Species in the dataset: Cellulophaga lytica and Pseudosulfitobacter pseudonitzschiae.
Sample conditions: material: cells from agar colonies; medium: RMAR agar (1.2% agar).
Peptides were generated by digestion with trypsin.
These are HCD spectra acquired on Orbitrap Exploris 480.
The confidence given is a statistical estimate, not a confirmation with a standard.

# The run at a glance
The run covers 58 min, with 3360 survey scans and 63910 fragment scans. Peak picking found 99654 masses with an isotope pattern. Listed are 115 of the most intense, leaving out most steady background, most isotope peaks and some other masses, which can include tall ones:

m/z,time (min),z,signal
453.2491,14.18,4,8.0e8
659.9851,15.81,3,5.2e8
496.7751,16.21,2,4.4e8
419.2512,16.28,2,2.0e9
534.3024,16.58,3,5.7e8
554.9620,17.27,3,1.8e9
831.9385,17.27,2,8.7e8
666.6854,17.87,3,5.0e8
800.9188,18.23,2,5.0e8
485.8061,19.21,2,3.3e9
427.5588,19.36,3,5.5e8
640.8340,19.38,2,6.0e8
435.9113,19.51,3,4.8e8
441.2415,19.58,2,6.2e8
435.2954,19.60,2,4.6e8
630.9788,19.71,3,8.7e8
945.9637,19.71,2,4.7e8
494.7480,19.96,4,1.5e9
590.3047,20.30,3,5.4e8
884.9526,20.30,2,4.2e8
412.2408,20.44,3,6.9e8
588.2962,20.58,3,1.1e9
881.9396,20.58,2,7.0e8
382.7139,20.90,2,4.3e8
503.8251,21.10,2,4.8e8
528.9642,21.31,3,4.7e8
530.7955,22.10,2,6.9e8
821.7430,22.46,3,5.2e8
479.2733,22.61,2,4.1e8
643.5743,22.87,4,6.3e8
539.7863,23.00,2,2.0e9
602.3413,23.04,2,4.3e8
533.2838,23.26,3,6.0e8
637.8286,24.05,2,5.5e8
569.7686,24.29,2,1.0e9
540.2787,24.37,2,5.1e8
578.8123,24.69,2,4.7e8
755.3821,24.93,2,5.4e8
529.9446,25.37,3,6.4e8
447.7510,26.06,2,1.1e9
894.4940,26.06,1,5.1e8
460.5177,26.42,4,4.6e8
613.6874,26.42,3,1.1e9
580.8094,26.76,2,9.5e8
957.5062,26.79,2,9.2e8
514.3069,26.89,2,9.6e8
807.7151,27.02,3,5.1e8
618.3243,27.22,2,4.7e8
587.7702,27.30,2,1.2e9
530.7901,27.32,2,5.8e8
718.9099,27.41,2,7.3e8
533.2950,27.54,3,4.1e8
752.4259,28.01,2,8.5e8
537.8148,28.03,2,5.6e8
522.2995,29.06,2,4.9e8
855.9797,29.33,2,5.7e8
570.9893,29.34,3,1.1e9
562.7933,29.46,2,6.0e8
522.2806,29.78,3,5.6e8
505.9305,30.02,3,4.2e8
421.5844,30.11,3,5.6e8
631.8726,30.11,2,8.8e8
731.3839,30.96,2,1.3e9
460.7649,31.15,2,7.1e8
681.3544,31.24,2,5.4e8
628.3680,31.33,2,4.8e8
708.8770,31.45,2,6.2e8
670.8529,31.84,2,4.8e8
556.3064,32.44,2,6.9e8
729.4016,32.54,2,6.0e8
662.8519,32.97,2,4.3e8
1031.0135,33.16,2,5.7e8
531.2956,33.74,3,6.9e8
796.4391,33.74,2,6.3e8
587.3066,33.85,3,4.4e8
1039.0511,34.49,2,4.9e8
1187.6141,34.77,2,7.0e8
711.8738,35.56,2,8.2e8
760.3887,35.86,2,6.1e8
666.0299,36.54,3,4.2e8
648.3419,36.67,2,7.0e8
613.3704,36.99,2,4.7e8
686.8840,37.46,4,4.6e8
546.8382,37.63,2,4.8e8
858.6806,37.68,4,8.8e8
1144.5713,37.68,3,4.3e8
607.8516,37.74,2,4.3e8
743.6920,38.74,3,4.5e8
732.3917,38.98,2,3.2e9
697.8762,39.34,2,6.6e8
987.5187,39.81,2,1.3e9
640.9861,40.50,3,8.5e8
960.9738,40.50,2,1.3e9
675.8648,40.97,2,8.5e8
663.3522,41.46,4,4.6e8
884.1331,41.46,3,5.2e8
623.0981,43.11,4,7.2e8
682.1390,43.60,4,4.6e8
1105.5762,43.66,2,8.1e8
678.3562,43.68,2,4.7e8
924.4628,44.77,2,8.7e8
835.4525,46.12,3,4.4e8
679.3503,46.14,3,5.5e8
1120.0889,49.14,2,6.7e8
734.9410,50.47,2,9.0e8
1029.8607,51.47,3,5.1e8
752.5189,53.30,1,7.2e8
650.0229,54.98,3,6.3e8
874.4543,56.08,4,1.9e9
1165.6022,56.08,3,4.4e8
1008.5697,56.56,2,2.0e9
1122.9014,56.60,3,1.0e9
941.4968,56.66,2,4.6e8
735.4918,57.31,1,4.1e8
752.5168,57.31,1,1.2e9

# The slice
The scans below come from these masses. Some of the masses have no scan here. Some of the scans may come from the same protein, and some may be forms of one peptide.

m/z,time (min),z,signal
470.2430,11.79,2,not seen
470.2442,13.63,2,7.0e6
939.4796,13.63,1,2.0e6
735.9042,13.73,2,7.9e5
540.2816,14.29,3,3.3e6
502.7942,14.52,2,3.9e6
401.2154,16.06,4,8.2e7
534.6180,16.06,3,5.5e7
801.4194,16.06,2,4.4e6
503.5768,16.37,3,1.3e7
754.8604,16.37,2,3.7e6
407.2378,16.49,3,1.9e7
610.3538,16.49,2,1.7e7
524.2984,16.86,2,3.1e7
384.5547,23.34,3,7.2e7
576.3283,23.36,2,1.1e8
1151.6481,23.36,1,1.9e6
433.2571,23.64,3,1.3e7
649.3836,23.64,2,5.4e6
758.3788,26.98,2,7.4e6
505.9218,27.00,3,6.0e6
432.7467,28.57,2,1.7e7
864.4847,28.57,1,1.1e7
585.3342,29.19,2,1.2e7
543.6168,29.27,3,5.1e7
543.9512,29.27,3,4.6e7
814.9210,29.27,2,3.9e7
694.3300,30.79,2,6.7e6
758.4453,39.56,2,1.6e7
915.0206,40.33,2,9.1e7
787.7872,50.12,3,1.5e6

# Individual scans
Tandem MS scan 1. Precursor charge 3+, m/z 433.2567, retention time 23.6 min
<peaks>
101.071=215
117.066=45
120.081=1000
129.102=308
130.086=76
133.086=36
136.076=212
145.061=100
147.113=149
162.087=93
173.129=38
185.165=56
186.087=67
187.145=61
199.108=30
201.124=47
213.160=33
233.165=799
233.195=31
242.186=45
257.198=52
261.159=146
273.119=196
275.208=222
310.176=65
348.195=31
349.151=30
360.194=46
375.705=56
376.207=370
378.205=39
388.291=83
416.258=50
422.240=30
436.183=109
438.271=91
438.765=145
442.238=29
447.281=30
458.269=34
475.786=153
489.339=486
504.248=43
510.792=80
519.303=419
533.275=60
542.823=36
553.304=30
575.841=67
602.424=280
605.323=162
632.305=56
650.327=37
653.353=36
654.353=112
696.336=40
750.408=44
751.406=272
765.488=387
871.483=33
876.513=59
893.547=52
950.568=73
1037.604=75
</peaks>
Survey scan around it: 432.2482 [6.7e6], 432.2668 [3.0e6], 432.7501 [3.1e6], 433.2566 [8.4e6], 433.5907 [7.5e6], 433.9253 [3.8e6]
Proposed peptide: FISGQYITIKK
Probability: 0.99
Marked peaks: imm Q at 101.071 | internal SG-CO at 117.066 | imm F at 120.081 | y1-H2O at 129.102 | y1-NH3 at 130.086 | imm Y at 136.076 | internal SG at 145.061 | y1 at 147.113 | internal IS-CO at 173.129 | internal GQ at 186.087 | internal IS at 201.124 | a2 at 233.165 | internal IK at 242.186 | y2-H2O at 257.198 | b2 at 261.159 | internal SGQ at 273.119 | y2 at 275.208 | b3 at 348.195 | internal GQY at 349.151 | internal YIT-H2O at 360.194 | internal YIT at 378.205 | y3 at 388.291 | internal SGQY at 436.183 | y7-H2O^2 at 438.271 | y7-NH3^2 at 438.765 | y7^2 at 447.281 | y8^2 at 475.786 | y4 at 489.339 | y9-NH3^2 at 510.792 | y9^2 at 519.303 | b5 at 533.275 | y10^2 at 575.841 | y5 at 602.424 | b6 at 696.336 | y6 at 765.488 | y7-NH3 at 876.513 | y7 at 893.547 | y8 at 950.568 | y9 at 1037.604

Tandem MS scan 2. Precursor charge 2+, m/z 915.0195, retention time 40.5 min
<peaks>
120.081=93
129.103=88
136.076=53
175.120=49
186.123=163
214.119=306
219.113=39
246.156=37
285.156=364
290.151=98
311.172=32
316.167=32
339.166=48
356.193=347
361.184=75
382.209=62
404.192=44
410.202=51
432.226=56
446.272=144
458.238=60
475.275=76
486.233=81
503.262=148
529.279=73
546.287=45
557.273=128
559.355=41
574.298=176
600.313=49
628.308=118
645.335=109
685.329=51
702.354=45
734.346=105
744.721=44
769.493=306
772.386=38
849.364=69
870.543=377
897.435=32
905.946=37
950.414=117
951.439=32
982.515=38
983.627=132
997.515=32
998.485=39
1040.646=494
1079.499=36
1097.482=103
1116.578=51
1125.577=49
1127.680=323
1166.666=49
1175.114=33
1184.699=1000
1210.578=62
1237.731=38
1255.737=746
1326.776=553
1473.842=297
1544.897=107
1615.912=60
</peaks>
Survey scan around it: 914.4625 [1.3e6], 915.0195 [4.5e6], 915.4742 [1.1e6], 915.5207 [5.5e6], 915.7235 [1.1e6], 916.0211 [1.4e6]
Proposed peptide: NVAAFAAGSGITPIISIAR
Probability: 0.99
Marked peaks: imm F at 120.081 | y1 at 175.120 | a2 at 186.123 | b2 at 214.119 | internal AF at 219.113 | y2 at 246.156 | b3 at 285.156 | internal AAF at 290.151 | b4-NH3 at 339.166 | b4 at 356.193 | y4 at 446.272 | b5-NH3 at 486.233 | b5 at 503.262 | b6-NH3 at 557.273 | y5 at 559.355 | b6 at 574.298 | b7-NH3 at 628.308 | b7 at 645.335 | b8-NH3 at 685.329 | b8 at 702.354 | y7 at 769.493 | y8 at 870.543 | y9 at 983.627 | y10 at 1040.646 | y11 at 1127.680 | y12 at 1184.699 | y13-H2O at 1237.731 | y13 at 1255.737 | y14 at 1326.776 | y15 at 1473.842 | y17 at 1615.912

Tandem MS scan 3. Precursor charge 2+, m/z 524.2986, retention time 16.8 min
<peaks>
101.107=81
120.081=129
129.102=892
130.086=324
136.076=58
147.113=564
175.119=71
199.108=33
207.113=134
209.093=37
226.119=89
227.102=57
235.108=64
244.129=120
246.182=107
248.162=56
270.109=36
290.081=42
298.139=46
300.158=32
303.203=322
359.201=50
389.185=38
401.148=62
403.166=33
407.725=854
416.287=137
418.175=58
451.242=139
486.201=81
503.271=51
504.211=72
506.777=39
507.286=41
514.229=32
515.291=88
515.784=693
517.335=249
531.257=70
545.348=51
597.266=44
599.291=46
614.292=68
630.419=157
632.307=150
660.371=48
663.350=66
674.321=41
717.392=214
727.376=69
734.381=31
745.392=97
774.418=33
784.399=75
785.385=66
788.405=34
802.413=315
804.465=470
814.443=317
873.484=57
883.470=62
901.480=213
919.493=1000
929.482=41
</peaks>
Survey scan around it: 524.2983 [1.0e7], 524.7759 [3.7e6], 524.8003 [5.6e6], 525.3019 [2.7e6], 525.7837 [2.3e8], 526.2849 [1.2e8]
Proposed peptide: KDC[+71.0371]ITIGVK
Probability: 0.90
Marked peaks: a1 at 101.107 | y1-H2O at 129.102 | y1-NH3 at 130.086 | y1 at 147.113 | b2-H2O at 226.119 | b2-NH3 at 227.102 | b2 at 244.129 | y2 at 246.182 | internal DC[+71.0371] at 290.081 | y3 at 303.203 | b3-NH3 at 401.148 | internal DC[+71.0371]I at 403.166 | y4 at 416.287 | b3 at 418.175 | b8^2 at 451.242 | b4-NH3 at 514.229 | precursor-H2O^2 at 515.291 | precursor-NH3^2 at 515.784 | y5 at 517.335 | b4 at 531.257 | b5-H2O at 614.292 | y6 at 630.419 | b5 at 632.307 | b6-H2O at 727.376 | b6 at 745.392 | a7 at 774.418 | b7-H2O at 784.399 | b7-NH3 at 785.385 | b7 at 802.413 | y7 at 804.465 | a8 at 873.484 | b8-H2O at 883.470 | b8 at 901.480 | y8 at 919.493
Looks chimeric with: FSPGDLKER, 2+, precursor 524.78. Ions: y1 at 175.119 | b2 at 235.108 | b4 at 389.185 | b5 at 504.211 | y5 at 660.371 | y6 at 717.392 | y7 at 814.443

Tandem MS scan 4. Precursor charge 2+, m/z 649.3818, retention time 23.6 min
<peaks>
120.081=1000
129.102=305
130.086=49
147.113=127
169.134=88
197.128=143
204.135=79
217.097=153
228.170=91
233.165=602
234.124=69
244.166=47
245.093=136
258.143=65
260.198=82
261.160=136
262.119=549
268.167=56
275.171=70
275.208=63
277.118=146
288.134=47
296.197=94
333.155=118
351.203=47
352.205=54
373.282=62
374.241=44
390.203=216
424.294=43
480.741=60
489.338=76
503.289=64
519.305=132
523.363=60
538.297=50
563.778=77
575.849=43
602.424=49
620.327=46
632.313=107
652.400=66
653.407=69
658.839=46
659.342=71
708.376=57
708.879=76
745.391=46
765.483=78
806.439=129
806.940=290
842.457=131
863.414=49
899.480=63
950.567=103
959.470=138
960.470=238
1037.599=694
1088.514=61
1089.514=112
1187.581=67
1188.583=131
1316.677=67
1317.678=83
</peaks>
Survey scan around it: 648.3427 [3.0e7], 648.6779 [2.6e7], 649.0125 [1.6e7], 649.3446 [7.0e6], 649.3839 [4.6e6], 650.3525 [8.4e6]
Same neutral mass as scan 1, at another charge and at about the same time. Shared peaks include that scan's y2, y4, y5, y6, y8, y9, y9^2 and y10^2.
Proposed peptide: FISGQYITIKK
Probability: 0.99
Marked peaks: imm F at 120.081 | y1-H2O at 129.102 | y1-NH3 at 130.086 | y1 at 147.113 | a2 at 233.165 | internal ISG at 258.143 | b2 at 261.160 | y2 at 275.208 | y6-H2O^2 at 374.241 | y4 at 489.338 | y9^2 at 519.305 | y10^2 at 575.849 | y5 at 602.424 | y6 at 765.483 | y8 at 950.567 | y9 at 1037.599
Looks chimeric with: FNAPVVKVEPTEEEVQK, 3+, precursor 648.35. Ions: b2 at 262.119 | y2 at 275.171 | b3 at 333.155 | y8 at 959.470 | y9 at 1088.514 | y10 at 1187.581

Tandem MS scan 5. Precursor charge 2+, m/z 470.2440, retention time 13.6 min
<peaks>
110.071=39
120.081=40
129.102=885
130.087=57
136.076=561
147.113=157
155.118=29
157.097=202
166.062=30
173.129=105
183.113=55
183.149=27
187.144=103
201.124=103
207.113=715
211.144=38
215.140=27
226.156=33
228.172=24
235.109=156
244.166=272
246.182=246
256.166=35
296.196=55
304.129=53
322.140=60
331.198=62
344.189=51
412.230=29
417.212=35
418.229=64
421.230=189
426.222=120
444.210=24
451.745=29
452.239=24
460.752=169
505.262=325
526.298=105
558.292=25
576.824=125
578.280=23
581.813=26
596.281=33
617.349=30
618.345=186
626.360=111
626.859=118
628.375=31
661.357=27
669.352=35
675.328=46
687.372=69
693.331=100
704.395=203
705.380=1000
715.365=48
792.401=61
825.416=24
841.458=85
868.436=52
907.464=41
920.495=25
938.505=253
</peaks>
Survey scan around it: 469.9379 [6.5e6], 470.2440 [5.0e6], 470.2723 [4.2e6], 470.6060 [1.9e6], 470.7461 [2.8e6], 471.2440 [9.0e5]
Proposed peptide: AYSISSSPK
Probability: 0.99
Marked peaks: y1-H2O at 129.102 | y1-NH3 at 130.087 | imm Y at 136.076 | y1 at 147.113 | internal SI-CO at 173.129 | internal SI-H2O at 183.113 | internal SI at 201.124 | a2 at 207.113 | y2-H2O at 226.156 | b2 at 235.109 | y2 at 244.166 | b3-H2O at 304.129 | b3 at 322.140 | y3 at 331.198 | y7-H2O^2 at 344.189 | b4-H2O at 417.212 | y4 at 418.229 | y5 at 505.262 | y6 at 618.345 | y7-H2O at 687.372 | y7 at 705.380 | y8 at 868.436
Looks chimeric with: GVVTLPHGTGKDVK, 3+, precursor 469.94. Ions: b2 at 157.097 | y2 at 246.182 | b3 at 256.166 | y7 at 704.395 | y8 at 841.458 | y9 at 938.505

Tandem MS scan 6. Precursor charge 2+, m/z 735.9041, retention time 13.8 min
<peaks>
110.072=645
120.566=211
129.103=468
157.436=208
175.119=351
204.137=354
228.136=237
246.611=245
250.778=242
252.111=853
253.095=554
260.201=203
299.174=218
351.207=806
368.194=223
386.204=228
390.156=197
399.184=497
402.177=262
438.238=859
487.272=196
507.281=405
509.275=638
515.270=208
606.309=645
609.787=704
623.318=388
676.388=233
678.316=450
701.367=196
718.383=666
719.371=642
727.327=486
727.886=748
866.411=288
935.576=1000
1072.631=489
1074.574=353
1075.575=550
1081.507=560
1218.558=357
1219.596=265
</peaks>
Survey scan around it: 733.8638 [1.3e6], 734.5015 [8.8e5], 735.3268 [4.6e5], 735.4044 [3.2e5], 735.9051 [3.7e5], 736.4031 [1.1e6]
Proposed peptide: NHFHPLTVQHIK
Probability: 0.65
Marked peaks: imm H at 110.072 | y1-H2O at 129.103 | b2 at 252.111 | y2 at 260.201 | b3 at 399.184 | b10^2 at 606.309 | y8 at 935.576 | y9 at 1072.631 | b9 at 1074.574

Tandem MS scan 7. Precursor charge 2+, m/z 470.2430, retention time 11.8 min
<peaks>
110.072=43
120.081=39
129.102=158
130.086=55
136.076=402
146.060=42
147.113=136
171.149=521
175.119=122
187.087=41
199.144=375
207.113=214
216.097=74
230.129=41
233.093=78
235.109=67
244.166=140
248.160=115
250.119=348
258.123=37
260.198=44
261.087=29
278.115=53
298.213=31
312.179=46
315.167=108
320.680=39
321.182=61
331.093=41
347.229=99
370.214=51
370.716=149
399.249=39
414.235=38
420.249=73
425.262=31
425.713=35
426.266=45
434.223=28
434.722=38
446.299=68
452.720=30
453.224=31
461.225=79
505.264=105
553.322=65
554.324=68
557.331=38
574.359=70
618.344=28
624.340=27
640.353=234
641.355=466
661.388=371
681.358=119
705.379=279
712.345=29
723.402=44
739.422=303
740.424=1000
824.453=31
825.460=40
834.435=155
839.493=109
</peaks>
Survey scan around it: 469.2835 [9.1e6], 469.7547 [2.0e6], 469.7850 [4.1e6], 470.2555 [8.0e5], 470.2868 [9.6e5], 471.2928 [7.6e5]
The same precursor as scan 5, but 2 min earlier. The peaks in common include scan 5's b2, y1, y2, y5, y6 and y7.
Proposed peptide: AYSISSSPK
Probability: 0.99
Marked peaks: y1-H2O at 129.102 | y1-NH3 at 130.086 | imm Y at 136.076 | y1 at 147.113 | a2 at 207.113 | b2 at 235.109 | y2 at 244.166 | y8-H2O^2 at 425.713 | y8^2 at 434.722 | y5 at 505.264 | y6 at 618.344 | y7 at 705.379
Looks chimeric with: VVVSQLHR, 2+, precursor 469.28. Ions: y1 at 175.119 | b2 at 199.144 | b3 at 298.213 | y2 at 312.179 | y3 at 425.262 | y4 at 553.322 | y5 at 640.353 | y6 at 739.422

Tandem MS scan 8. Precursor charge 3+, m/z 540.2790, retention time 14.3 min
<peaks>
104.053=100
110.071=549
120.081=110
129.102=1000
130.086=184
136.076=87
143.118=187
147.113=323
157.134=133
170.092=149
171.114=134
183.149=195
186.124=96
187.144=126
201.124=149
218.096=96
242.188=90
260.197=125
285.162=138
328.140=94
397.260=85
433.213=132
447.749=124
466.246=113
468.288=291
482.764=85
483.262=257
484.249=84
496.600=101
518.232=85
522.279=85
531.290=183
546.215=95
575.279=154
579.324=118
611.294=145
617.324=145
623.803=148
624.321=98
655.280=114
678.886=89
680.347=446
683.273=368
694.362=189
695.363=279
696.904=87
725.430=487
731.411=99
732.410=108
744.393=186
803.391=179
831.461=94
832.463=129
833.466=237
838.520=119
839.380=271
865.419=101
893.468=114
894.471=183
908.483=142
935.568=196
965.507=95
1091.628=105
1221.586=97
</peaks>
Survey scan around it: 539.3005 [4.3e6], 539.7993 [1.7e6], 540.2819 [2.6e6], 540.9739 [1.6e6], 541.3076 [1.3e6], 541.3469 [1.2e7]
Proposed peptide: M(+15.99)NHFHPLTVQHIK selected as M+1
Probability: 0.85
Marked peaks: imm M at 104.053 | imm H at 110.071 | imm F at 120.081 | y1-H2O at 129.102 | y1-NH3 at 130.086 | y1 at 147.113 | y2-H2O at 242.188 | y2 at 260.197 | y3 at 397.260 | y8^2 at 468.288 | b4 at 546.215 | b10^2 at 611.294 | a5 at 655.280 | y11^2 at 678.886 | b5 at 683.273 | y6 at 725.430 | y7 at 838.520 | y8 at 935.568 | b10 at 1221.586

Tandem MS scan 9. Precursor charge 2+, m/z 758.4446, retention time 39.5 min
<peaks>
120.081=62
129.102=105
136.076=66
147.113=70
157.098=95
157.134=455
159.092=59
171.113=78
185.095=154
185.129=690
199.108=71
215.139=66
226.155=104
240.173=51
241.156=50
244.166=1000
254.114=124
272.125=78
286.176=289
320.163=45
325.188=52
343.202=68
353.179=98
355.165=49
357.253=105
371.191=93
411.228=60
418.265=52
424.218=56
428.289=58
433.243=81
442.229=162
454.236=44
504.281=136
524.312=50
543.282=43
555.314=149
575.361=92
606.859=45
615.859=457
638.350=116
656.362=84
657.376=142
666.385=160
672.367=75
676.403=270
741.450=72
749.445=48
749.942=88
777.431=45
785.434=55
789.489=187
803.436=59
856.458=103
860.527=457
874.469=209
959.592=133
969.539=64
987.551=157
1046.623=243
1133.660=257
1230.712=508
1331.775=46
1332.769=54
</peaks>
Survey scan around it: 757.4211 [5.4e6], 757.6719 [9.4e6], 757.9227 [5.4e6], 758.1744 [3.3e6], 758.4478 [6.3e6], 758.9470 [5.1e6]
Proposed peptide: ALTPSSVAITFAIPK
Probability: 0.99
Marked peaks: imm F at 120.081 | y1-H2O at 129.102 | y1 at 147.113 | internal PS-CO at 157.098 | a2 at 157.134 | internal VA at 171.113 | internal PS at 185.095 | b2 at 185.129 | internal TP at 199.108 | internal LT at 215.139 | y2-H2O at 226.155 | y2 at 244.166 | internal PSS-H2O at 254.114 | internal PSS at 272.125 | b3 at 286.176 | internal TFA at 320.163 | y3 at 357.253 | internal PSSV at 371.191 | y4 at 428.289 | internal AITF at 433.243 | internal PSSVA at 442.229 | internal PSSVAI at 555.314 | y5 at 575.361 | y12-H2O^2 at 606.859 | y12^2 at 615.859 | b7-H2O at 638.350 | b7 at 656.362 | y13-H2O^2 at 657.376 | y13^2 at 666.385 | y6 at 676.403 | precursor-H2O^2 at 749.445 | precursor-H2O^2 isotope at 749.942 | y7 at 789.489 | y8 at 860.527 | y9 at 959.592 | y10 at 1046.623 | y11 at 1133.660 | y12 at 1230.712 | y13 at 1331.775 | y13 isotope at 1332.769

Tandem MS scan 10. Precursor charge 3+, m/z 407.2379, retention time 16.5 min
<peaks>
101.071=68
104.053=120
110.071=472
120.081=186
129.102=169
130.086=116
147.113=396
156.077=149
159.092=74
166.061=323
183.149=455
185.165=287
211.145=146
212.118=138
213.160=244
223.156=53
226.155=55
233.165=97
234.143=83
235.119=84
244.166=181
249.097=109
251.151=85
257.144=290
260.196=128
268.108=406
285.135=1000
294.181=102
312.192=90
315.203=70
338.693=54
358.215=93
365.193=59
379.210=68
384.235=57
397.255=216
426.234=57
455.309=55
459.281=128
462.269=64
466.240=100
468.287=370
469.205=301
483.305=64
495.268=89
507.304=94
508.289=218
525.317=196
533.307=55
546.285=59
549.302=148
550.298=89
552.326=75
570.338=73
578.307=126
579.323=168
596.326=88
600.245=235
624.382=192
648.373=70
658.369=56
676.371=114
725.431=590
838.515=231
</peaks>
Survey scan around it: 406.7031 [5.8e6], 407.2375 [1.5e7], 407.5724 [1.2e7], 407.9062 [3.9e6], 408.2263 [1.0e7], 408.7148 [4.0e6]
Proposed peptide: FHPLTVQHIK
Probability: 0.99
Marked peaks: imm Q at 101.071 | imm H at 110.071 | imm F at 120.081 | y1-H2O at 129.102 | y1-NH3 at 130.086 | y1 at 147.113 | internal PL-CO at 183.149 | internal PL at 211.145 | internal HI-CO at 223.156 | internal HP at 235.119 | internal HI at 251.151 | y2 at 260.196 | b2 at 285.135 | internal PLT-H2O at 294.181 | internal PLT at 312.192 | y9^3 at 358.215 | internal VQH at 365.193 | internal QHI at 379.210 | y3 at 397.255 | y8-H2O^2 at 459.281 | internal TVQH at 466.240 | y8^2 at 468.287 | b4 at 495.268 | y4-H2O at 507.304 | y4-NH3 at 508.289 | y4 at 525.317 | b5-H2O at 578.307 | y5 at 624.382 | y6 at 725.431 | y7 at 838.515

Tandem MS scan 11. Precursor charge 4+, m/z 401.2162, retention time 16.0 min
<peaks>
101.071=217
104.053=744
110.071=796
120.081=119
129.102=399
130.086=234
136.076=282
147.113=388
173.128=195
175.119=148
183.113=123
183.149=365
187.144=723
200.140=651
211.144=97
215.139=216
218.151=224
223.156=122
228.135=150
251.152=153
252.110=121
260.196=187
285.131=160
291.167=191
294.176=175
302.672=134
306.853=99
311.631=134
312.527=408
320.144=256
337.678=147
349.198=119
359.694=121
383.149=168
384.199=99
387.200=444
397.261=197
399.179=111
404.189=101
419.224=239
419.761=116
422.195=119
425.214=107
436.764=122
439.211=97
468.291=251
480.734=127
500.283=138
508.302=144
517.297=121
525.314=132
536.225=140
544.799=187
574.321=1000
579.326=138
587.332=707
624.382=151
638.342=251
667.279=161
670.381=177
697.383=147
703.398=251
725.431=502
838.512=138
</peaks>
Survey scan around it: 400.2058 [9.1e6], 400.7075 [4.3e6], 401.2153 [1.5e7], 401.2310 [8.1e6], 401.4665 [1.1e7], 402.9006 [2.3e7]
Compared with scan 10, this peptide measures about 382.14 Da heavier. Recurring here: that scan's y1, y2, y4, y5, y6, y7 and y8^2. Shifted by that mass: scan 10's b2 to 667.279 (b5 here).
Proposed peptide: MNHFHPLTVQHIK
Probability: 0.99
Marked peaks: imm Q at 101.071 | imm M at 104.053 | imm H at 110.071 | imm F at 120.081 | y1-H2O at 129.102 | y1-NH3 at 130.086 | y1 at 147.113 | y2 at 260.196 | y8^3 at 312.527 | b3 at 383.149 | internal NHF at 399.179 | y7^2 at 419.761 | internal HFH at 422.195 | b7^2 at 439.211 | y8^2 at 468.291 | b8-H2O^2 at 480.734 | y4 at 525.314 | y5 at 624.382 | b5 at 667.279 | y6 at 725.431 | y7 at 838.512

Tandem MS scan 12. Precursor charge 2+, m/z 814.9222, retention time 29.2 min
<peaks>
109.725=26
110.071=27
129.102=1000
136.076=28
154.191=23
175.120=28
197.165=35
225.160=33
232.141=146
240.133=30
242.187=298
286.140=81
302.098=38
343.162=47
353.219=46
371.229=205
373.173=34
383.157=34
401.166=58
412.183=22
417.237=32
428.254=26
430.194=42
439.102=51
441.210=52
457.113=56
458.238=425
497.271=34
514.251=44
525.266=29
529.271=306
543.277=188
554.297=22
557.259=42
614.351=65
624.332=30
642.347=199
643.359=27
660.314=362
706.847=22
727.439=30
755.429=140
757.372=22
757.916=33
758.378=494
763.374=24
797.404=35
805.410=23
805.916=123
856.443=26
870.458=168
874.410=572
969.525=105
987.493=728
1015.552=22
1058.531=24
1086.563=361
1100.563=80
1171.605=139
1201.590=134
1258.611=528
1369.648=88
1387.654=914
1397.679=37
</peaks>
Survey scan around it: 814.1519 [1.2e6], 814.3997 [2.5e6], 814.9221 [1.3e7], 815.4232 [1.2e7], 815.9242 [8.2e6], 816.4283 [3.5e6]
Proposed peptide: LKEGDVLDVMAPEGR
Probability: 0.99
Marked peaks: y1 at 175.120 | b2-NH3 at 225.160 | y2 at 232.141 | b2 at 242.187 | internal EGD at 302.098 | b3-H2O at 353.219 | b3 at 371.229 | internal EGDV at 401.166 | b4 at 428.254 | internal KEGD at 430.194 | y4-NH3 at 441.210 | y4 at 458.238 | b5-H2O at 525.266 | y5 at 529.271 | b5 at 543.277 | a6 at 614.351 | b6-H2O at 624.332 | b6 at 642.347 | y6 at 660.314 | a7 at 727.439 | b7 at 755.429 | y14^2 at 758.378 | precursor-H2O^2 at 805.916 | b8 at 870.458 | y8 at 874.410 | b9 at 969.525 | y9 at 987.493 | y10 at 1086.563 | b10 at 1100.563 | b11 at 1171.605 | y11 at 1201.590 | y12 at 1258.611 | y13-H2O at 1369.648 | y13 at 1387.654

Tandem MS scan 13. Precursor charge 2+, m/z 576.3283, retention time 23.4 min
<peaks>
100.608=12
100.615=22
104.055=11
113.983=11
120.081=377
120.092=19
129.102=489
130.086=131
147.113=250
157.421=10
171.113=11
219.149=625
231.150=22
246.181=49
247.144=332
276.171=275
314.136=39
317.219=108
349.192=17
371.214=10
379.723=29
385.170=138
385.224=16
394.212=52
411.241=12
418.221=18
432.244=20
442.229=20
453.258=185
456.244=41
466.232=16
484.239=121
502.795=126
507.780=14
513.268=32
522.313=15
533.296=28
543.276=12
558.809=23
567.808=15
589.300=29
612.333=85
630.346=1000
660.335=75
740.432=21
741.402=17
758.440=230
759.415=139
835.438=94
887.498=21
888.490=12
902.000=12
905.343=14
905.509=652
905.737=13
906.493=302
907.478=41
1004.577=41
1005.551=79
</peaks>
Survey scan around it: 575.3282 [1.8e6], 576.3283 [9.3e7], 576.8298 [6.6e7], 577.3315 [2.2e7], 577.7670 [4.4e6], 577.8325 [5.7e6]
Proposed peptide: FVFKPTDAVK
Probability: 0.99
Marked peaks: imm F at 120.081 | y1-H2O at 129.102 | y1-NH3 at 130.086 | y1 at 147.113 | internal AV at 171.113 | a2 at 219.149 | y2 at 246.181 | b2 at 247.144 | internal FK at 276.171 | internal PTD at 314.136 | y3 at 317.219 | y7-NH3^2 at 371.214 | y7^2 at 379.723 | internal PTDA at 385.170 | b3 at 394.212 | b7^2 at 418.221 | y4 at 432.244 | internal KPTD at 442.229 | y8^2 at 453.258 | internal PTDAV at 484.239 | y9^2 at 502.795 | b4 at 522.313 | y5 at 533.296 | precursor-NH3^2 at 567.808 | y6-H2O at 612.333 | y6 at 630.346 | y7-H2O at 740.432 | y7 at 758.440 | b7 at 835.438 | y8-H2O at 887.498 | y8-NH3 at 888.490 | y8 at 905.509 | y9 at 1004.577 | b9 at 1005.551

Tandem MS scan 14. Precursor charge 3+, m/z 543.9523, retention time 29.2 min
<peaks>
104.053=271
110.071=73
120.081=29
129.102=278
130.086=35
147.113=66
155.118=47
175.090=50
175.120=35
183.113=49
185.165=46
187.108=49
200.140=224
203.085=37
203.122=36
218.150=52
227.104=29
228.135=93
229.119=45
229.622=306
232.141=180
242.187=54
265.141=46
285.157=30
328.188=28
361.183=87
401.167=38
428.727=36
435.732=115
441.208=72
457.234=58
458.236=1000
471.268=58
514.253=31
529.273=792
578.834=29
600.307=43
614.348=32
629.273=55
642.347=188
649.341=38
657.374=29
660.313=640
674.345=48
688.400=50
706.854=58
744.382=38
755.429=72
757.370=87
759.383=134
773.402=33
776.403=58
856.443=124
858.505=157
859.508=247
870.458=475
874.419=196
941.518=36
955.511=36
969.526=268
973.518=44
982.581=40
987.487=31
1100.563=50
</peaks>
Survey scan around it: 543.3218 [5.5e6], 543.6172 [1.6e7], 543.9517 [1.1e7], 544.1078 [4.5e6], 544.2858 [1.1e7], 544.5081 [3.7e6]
Proposed peptide: LKEGDVLDVMAPEGR selected as M+1
Probability: 0.98
Marked peaks: imm M at 104.053 | internal MA-CO at 175.090 | y1 at 175.120 | internal MA at 203.085 | internal PE at 227.104 | internal LD at 229.119 | y4^2 at 229.622 | y2 at 232.141 | b2 at 242.187 | y5^2 at 265.141 | internal DVL at 328.188 | y3 at 361.183 | internal EGDV at 401.167 | b8^2 at 435.732 | y4-NH3 at 441.208 | y4 at 458.236 | y5 at 529.273 | a6 at 614.348 | b6 at 642.347 | y6 at 660.313 | b7 at 755.429 | y7 at 759.383 | b8 at 870.458 | b9 at 969.526 | y9 at 987.487 | b10 at 1100.563

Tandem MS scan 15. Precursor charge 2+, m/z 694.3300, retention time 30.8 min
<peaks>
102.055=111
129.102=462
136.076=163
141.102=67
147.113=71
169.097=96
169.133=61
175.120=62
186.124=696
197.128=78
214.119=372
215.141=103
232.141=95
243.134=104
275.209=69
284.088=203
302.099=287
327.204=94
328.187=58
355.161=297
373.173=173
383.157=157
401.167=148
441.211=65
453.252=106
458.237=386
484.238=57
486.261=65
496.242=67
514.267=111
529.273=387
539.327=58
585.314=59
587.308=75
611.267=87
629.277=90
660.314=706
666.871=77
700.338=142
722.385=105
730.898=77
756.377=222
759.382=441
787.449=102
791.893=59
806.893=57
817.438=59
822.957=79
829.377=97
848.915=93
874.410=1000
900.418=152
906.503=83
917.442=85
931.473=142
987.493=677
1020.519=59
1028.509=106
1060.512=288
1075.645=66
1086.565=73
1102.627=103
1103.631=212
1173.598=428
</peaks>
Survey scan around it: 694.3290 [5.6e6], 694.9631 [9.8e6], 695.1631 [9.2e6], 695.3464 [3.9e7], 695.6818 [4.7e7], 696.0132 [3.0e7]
Against scan 12, the neutral mass is about 241.18 Da lighter. The peaks in common include that scan's y1, y2, y4, y5, y6, y8, y9 and y10. Moved by the same mass: scan 12's b5 to 302.099 (b3 here), b6 to 401.167 (b4 here), b8 to 629.277 (b6 here).
Proposed peptide: EGDVLDVMAPEGR
Probability: 0.99
Marked peaks: a1 at 102.055 | internal AP-CO at 141.102 | internal AP at 169.097 | y1 at 175.120 | y2 at 232.141 | b3-H2O at 284.088 | b3 at 302.099 | internal DVL at 328.187 | internal APEG at 355.161 | a4 at 373.173 | b4-H2O at 383.157 | b4 at 401.167 | y4-NH3 at 441.211 | y4 at 458.237 | b5-H2O at 496.242 | y5 at 529.273 | b6-H2O at 611.267 | b6 at 629.277 | y6 at 660.314 | y7 at 759.382 | y8 at 874.410 | y9 at 987.493 | y10 at 1086.565
Looks chimeric with: NVIENMFTYKK, 2+, precursor 693.86. Ions: y1 at 147.113 | b2 at 214.119 | y2 at 275.209 | b3 at 327.204 | y7 at 931.473 | y8 at 1060.512 | y9 at 1173.598

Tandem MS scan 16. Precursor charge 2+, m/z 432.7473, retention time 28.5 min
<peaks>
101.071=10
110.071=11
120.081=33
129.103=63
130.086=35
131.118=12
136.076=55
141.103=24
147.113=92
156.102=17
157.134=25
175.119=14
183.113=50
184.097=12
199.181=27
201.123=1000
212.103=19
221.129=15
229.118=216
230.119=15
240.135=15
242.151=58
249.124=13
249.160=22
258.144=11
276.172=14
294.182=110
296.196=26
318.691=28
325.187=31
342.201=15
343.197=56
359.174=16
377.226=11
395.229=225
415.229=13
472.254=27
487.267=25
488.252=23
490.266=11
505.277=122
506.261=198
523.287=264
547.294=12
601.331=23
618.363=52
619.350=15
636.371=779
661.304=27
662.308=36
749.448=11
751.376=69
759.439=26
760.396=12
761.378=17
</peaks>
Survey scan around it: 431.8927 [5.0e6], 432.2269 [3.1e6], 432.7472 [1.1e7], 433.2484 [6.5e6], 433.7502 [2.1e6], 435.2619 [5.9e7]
Proposed peptide: DLIQTFK
Probability: 0.99
Marked peaks: imm Q at 101.071 | imm F at 120.081 | y1-H2O at 129.103 | y1-NH3 at 130.086 | y1 at 147.113 | a2 at 201.123 | internal TF-CO at 221.129 | b2 at 229.118 | internal IQ at 242.151 | internal TF at 249.124 | y2-H2O at 276.172 | y2 at 294.182 | y5^2 at 318.691 | internal IQT-H2O at 325.187 | b3 at 342.201 | internal IQT at 343.197 | y3 at 395.229 | internal IQTF at 490.266 | y4-H2O at 505.277 | y4-NH3 at 506.261 | y4 at 523.287 | y5-H2O at 618.363 | y5-NH3 at 619.350 | y5 at 636.371 | y6 at 749.448

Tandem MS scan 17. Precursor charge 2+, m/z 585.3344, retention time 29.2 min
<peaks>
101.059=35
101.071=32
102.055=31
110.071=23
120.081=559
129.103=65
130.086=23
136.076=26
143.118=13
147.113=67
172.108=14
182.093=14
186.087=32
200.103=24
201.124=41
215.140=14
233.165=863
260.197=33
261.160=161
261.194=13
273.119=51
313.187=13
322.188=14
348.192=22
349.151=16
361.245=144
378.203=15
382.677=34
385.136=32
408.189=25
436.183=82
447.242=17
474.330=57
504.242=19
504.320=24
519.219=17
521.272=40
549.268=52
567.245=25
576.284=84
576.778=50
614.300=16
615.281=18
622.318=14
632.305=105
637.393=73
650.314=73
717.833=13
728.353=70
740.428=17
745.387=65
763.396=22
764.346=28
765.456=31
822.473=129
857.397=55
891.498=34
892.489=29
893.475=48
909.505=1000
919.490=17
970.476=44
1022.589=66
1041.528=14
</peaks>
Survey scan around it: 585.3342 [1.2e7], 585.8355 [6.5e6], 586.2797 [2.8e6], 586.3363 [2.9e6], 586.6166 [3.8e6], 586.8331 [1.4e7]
Relative to scan 1, this peptide measures about 128.09 Da lighter. Recurring here: that scan's b2, b3 and y1. Shifted by that mass: scan 1's y3 to 260.197 (y2 here), y4 to 361.245 (y3 here), y5 to 474.330 (y4 here), y6 to 637.393 (y5 here), y7 to 765.456 (y6 here).
Proposed peptide: FISGQYITIK
Probability: 0.99
Marked peaks: imm Q at 101.071 | imm F at 120.081 | y1-H2O at 129.103 | y1-NH3 at 130.086 | imm Y at 136.076 | y1 at 147.113 | internal GQ at 186.087 | internal IS at 201.124 | internal IT at 215.140 | a2 at 233.165 | y2 at 260.197 | b2 at 261.160 | internal SGQ at 273.119 | b3 at 348.192 | internal GQY at 349.151 | y3 at 361.245 | internal YIT at 378.203 | internal SGQY at 436.183 | y4 at 474.330 | y5 at 637.393 | y6 at 765.456 | y7 at 822.473 | y8-H2O at 891.498 | y8 at 909.505 | y9 at 1022.589

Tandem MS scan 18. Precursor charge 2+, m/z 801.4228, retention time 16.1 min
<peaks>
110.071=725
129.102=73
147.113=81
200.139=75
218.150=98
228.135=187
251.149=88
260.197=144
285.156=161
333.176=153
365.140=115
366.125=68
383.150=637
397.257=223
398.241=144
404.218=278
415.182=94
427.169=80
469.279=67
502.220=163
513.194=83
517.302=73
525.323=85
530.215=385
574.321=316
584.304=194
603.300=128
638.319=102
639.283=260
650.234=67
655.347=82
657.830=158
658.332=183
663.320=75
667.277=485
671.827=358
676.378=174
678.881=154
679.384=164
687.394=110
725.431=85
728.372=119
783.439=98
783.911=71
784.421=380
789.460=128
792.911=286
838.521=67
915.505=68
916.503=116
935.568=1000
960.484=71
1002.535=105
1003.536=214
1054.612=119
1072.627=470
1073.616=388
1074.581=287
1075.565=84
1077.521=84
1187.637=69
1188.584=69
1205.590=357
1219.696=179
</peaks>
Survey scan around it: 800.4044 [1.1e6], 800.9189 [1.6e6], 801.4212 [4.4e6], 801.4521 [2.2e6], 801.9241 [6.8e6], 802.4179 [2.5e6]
Same neutral mass as scan 11, at another charge and at about the same time. Shared peaks include that scan's b3, b5, y1, y2, y6 and y7.
Proposed peptide: MNHFHPLTVQHIK
Probability: 0.99
Marked peaks: imm H at 110.071 | y1-H2O at 129.102 | y1 at 147.113 | internal VQ-CO at 200.139 | internal VQ at 228.135 | internal HI at 251.149 | y2 at 260.197 | b3-H2O at 365.140 | b3-NH3 at 366.125 | b3 at 383.150 | y3 at 397.257 | a4 at 502.220 | b4-NH3 at 513.194 | b4 at 530.215 | b10^2 at 603.300 | a5 at 639.283 | b11-NH3^2 at 663.320 | b5 at 667.277 | b11^2 at 671.827 | internal PLTVQH at 676.378 | y11^2 at 678.881 | y11^2 isotope at 679.384 | y6 at 725.431 | b12^2 at 728.372 | precursor-NH3^2 at 792.911 | y7 at 838.521 | y8 at 935.568 | y9-H2O at 1054.612 | y9 at 1072.627 | b9 at 1077.521 | b10 at 1205.590 | y10 at 1219.696

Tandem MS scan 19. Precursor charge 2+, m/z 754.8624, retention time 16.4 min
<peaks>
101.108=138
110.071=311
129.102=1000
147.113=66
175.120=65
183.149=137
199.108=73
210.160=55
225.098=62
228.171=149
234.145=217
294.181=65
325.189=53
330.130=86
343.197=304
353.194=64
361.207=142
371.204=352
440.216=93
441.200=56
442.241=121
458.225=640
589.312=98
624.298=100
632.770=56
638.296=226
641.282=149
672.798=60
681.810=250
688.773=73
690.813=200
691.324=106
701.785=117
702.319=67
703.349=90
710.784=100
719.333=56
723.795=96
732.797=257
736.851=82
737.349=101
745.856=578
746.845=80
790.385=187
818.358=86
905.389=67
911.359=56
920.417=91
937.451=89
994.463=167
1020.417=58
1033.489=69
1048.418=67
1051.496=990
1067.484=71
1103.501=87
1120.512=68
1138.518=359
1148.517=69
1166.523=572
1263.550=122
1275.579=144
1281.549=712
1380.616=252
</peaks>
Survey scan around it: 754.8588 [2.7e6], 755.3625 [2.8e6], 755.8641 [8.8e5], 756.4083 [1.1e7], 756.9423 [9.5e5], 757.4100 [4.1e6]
Proposed peptide: KVDNGGFSDFAHSK
Probability: 0.99
Marked peaks: a1 at 101.108 | imm H at 110.071 | y1-H2O at 129.102 | y1 at 147.113 | b2-H2O at 210.160 | internal HS at 225.098 | b2 at 228.171 | y2 at 234.145 | b3-H2O at 325.189 | b3 at 343.197 | y3-H2O at 353.194 | y3 at 371.204 | b4-NH3 at 440.216 | y4 at 442.241 | y5 at 589.312 | y12-NH3^2 at 632.770 | b12^2 at 638.296 | y12^2 at 641.282 | b13-H2O^2 at 672.798 | b13^2 at 681.810 | y13^2 at 690.813 | precursor-H2O^2 at 745.856 | b9 at 920.417 | b10 at 1067.484 | b11-H2O at 1120.512 | b11 at 1138.518 | y11-H2O at 1148.517 | y11 at 1166.523 | y12-H2O at 1263.550 | b12 at 1275.579 | y12 at 1281.549 | y13 at 1380.616

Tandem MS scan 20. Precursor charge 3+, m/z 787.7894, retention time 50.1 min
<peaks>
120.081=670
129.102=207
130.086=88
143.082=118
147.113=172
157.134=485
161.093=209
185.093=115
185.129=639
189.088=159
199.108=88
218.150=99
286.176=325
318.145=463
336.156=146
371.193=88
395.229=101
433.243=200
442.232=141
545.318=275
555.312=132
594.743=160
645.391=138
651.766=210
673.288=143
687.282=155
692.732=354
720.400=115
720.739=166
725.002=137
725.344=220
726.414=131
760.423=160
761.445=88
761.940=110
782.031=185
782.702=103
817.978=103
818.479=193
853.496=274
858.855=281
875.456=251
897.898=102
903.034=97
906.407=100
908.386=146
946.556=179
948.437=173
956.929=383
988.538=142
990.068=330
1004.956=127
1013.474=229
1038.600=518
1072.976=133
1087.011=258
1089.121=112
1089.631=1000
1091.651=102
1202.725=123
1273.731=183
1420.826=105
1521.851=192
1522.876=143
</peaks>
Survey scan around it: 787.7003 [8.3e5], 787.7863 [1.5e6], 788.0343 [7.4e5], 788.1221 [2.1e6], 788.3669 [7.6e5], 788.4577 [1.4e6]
Compared with scan 9, this peptide measures about 845.47 Da heavier. Shared peaks include scan 9's b2, b3 and y1. Moved by the same mass, divided by the ion's charge: scan 9's y2 to 1089.631 (y9 here), y3 to 1202.725 (y10 here), y5 to 1420.826 (y12 here), y6 to 1521.851 (y13 here), y12^2 to 1038.600 (y19^2 here).
Proposed peptide: ALTPSSVAITFAIPKDLIQTFK
Probability: 0.99
Marked peaks: imm F at 120.081 | y1-H2O at 129.102 | y1-NH3 at 130.086 | y1 at 147.113 | a2 at 157.134 | internal PS at 185.093 | b2 at 185.129 | internal TP at 199.108 | b3 at 286.176 | internal PSSV at 371.193 | y3 at 395.229 | internal AITF at 433.243 | internal PSSVA at 442.232 | y9^2 at 545.318 | internal PSSVAI at 555.312 | y19^3 at 692.732 | y20^3 at 726.414 | y13^2 at 761.445 | y14^2 at 817.978 | y14^2 isotope at 818.479 | y15^2 at 853.496 | y16^2 at 903.034 | y17^2 at 946.556 | y18^2 at 990.068 | y19^2 at 1038.600 | y20^2 at 1089.121 | y9 at 1089.631 | y10 at 1202.725 | y11 at 1273.731 | y12 at 1420.826 | y13 at 1521.851

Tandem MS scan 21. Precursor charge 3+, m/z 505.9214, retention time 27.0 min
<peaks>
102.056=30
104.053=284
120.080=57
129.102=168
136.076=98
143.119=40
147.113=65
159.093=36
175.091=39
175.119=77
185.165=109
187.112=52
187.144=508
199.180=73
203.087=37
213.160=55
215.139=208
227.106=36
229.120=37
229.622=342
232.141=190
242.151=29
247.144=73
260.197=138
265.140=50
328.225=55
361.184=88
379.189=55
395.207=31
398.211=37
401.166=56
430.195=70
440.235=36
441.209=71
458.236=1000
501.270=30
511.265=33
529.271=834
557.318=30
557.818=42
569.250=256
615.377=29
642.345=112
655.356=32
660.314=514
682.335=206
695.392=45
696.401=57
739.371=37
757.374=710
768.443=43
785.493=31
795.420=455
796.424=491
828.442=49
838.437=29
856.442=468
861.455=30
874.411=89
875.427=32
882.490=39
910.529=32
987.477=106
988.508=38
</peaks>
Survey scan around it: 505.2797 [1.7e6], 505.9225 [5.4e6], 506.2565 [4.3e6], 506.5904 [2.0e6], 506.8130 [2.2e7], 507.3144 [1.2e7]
Against scan 12, this peptide measures about 113.09 Da lighter. Recurring here: scan 12's y1, y2, y4, y6 and y8. Moved by the same mass: scan 12's b5 to 430.195 (b4 here), b7 to 642.345 (b6 here), b8 to 757.374 (b7 here), b9 to 856.442 (b8 here), b10 to 987.477 (b9 here).
Proposed peptide: KEGDVLDVMAPEGR
Probability: 0.99
Marked peaks: imm E at 102.056 | imm M at 104.053 | y1 at 175.119 | internal VL-CO at 185.165 | internal VL at 213.160 | internal LD at 229.120 | y4^2 at 229.622 | y2 at 232.141 | y3 at 361.184 | b7^2 at 379.189 | internal EGDV at 401.166 | b4 at 430.195 | y4-NH3 at 441.209 | y4 at 458.236 | y5-H2O at 511.265 | b6 at 642.345 | y6 at 660.314 | b7 at 757.374 | a8 at 828.442 | b8-H2O at 838.437 | b8 at 856.442 | y8 at 874.411 | b9 at 987.477

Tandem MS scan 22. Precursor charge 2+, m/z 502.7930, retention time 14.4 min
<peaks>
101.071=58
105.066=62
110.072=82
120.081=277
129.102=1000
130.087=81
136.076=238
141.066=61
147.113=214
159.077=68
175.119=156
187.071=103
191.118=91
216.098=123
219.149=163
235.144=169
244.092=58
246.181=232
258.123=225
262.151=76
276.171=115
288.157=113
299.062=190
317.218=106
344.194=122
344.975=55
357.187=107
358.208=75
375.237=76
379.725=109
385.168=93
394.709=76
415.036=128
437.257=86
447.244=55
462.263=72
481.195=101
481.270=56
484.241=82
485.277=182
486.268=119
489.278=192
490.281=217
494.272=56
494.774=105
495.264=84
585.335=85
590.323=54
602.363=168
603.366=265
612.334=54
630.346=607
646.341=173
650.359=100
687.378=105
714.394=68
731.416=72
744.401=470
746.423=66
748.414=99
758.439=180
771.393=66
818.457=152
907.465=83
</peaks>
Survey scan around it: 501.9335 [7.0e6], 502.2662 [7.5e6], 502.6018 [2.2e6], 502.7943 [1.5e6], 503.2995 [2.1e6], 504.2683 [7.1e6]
Relative to scan 13, the neutral mass is about 147.07 Da lighter. Recurring here: scan 13's y1, y2, y3, y6, y7 and y7^2. Shifted by that mass: scan 13's b4 to 375.237 (b3 here).
Proposed peptide: VFKPTDAVK
Probability: 0.99
Marked peaks: imm F at 120.081 | y1-H2O at 129.102 | y1-NH3 at 130.087 | y1 at 147.113 | a2 at 219.149 | y2 at 246.181 | y3 at 317.218 | b3-NH3 at 358.208 | b3 at 375.237 | y7^2 at 379.725 | internal PTDAV at 484.241 | y6-H2O at 612.334 | y6 at 630.346 | y7 at 758.439

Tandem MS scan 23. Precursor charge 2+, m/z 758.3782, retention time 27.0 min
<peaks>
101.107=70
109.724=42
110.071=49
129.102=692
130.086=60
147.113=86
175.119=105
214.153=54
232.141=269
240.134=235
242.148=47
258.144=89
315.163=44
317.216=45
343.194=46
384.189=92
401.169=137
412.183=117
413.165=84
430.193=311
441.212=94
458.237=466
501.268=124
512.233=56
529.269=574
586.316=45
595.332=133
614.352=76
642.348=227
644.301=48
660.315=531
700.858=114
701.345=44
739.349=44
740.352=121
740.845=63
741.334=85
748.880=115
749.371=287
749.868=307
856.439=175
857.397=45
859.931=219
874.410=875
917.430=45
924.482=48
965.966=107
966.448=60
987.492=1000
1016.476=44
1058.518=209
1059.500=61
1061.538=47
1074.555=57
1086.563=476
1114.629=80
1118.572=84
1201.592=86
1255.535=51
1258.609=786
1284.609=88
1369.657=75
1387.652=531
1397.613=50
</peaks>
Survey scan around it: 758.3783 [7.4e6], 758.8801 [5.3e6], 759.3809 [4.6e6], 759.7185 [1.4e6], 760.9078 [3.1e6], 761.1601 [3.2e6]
The same neutral mass as scan 21, in a different charge state and at about the same time. Shared peaks include scan 21's b6, b8, b9, y1, y2, y4, y6 and y8.
Proposed peptide: KEGDVLDVMAPEGR
Probability: 0.99
Marked peaks: a1 at 101.107 | y1 at 175.119 | y2 at 232.141 | b2-H2O at 240.134 | b2 at 258.144 | b3 at 315.163 | internal EGDV at 401.169 | b4-H2O at 412.183 | b4-NH3 at 413.165 | b4 at 430.193 | y4-NH3 at 441.212 | y4 at 458.237 | a5 at 501.268 | b5-NH3 at 512.233 | b5 at 529.269 | a6 at 614.352 | b6 at 642.348 | y6 at 660.315 | b7-NH3 at 740.352 | precursor-H2O^2 at 749.371 | precursor-NH3^2 at 749.868 | b8 at 856.439 | y8 at 874.410 | b9 at 987.492 | b10 at 1058.518 | y10 at 1086.563 | y11 at 1201.592 | y12 at 1258.609 | b12 at 1284.609 | y13-H2O at 1369.657 | y13 at 1387.652

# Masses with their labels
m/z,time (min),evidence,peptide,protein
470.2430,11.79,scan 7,AYSISSSPK,Nitric oxide dioxygenase (F0RHT9)
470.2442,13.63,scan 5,AYSISSSPK,Nitric oxide dioxygenase (F0RHT9)
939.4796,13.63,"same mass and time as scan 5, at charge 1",AYSISSSPK,Nitric oxide dioxygenase (F0RHT9)
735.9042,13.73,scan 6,NHFHPLTVQHIK (uncertain),"Nitric oxide dioxygenase (F0RHT9), if the peptide is right"
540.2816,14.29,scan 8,M(+15.99)NHFHPLTVQHIK selected as M+1,Nitric oxide dioxygenase (F0RHT9)
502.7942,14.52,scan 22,VFKPTDAVK,Nitric oxide dioxygenase (F0RHT9)
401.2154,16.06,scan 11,MNHFHPLTVQHIK,Nitric oxide dioxygenase (F0RHT9)
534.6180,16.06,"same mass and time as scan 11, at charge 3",MNHFHPLTVQHIK,Nitric oxide dioxygenase (F0RHT9)
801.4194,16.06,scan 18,MNHFHPLTVQHIK,Nitric oxide dioxygenase (F0RHT9)
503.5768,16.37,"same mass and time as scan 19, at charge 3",KVDNGGFSDFAHSK,Nitric oxide dioxygenase (F0RHT9)
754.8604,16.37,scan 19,KVDNGGFSDFAHSK,Nitric oxide dioxygenase (F0RHT9)
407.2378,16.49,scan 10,FHPLTVQHIK,Nitric oxide dioxygenase (F0RHT9)
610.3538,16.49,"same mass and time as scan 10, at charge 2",FHPLTVQHIK,Nitric oxide dioxygenase (F0RHT9)
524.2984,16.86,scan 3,KDC[+71.0371]ITIGVK,Nitric oxide dioxygenase (F0RHT9)
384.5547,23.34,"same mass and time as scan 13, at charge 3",FVFKPTDAVK,Nitric oxide dioxygenase (F0RHT9)
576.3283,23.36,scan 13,FVFKPTDAVK,Nitric oxide dioxygenase (F0RHT9)
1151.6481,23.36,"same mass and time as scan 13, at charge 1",FVFKPTDAVK,Nitric oxide dioxygenase (F0RHT9)
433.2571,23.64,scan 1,FISGQYITIKK,Nitric oxide dioxygenase (F0RHT9)
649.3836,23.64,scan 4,FISGQYITIKK,Nitric oxide dioxygenase (F0RHT9)
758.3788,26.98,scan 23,KEGDVLDVMAPEGR,Nitric oxide dioxygenase (F0RHT9)
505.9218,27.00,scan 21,KEGDVLDVMAPEGR,Nitric oxide dioxygenase (F0RHT9)
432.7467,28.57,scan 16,DLIQTFK,Nitric oxide dioxygenase (F0RHT9)
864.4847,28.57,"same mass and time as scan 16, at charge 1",DLIQTFK,Nitric oxide dioxygenase (F0RHT9)
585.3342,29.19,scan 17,FISGQYITIK,Nitric oxide dioxygenase (F0RHT9)
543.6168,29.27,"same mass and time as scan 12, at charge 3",LKEGDVLDVMAPEGR,Nitric oxide dioxygenase (F0RHT9)
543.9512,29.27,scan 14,LKEGDVLDVMAPEGR selected as M+1,Nitric oxide dioxygenase (F0RHT9)
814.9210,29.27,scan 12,LKEGDVLDVMAPEGR,Nitric oxide dioxygenase (F0RHT9)
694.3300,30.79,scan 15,EGDVLDVMAPEGR,Nitric oxide dioxygenase (F0RHT9)
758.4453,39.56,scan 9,ALTPSSVAITFAIPK,Nitric oxide dioxygenase (F0RHT9)
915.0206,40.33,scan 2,NVAAFAAGSGITPIISIAR,Nitric oxide dioxygenase (F0RHT9)
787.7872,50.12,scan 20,ALTPSSVAITFAIPKDLIQTFK,Nitric oxide dioxygenase (F0RHT9)

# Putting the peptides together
- Scans 1, 2, 3, 4, 5, 7, 8, 9, 10, 11, 12, 13, 14, 15, 16, 17, 18, 19, 20, 21, 22 and 23: 16 peptides of Nitric oxide dioxygenase (Celly_1376, F0RHT9). These scans cover residues 1-46 and 56-131 of its 349 residues. Scan 6 may belong here too.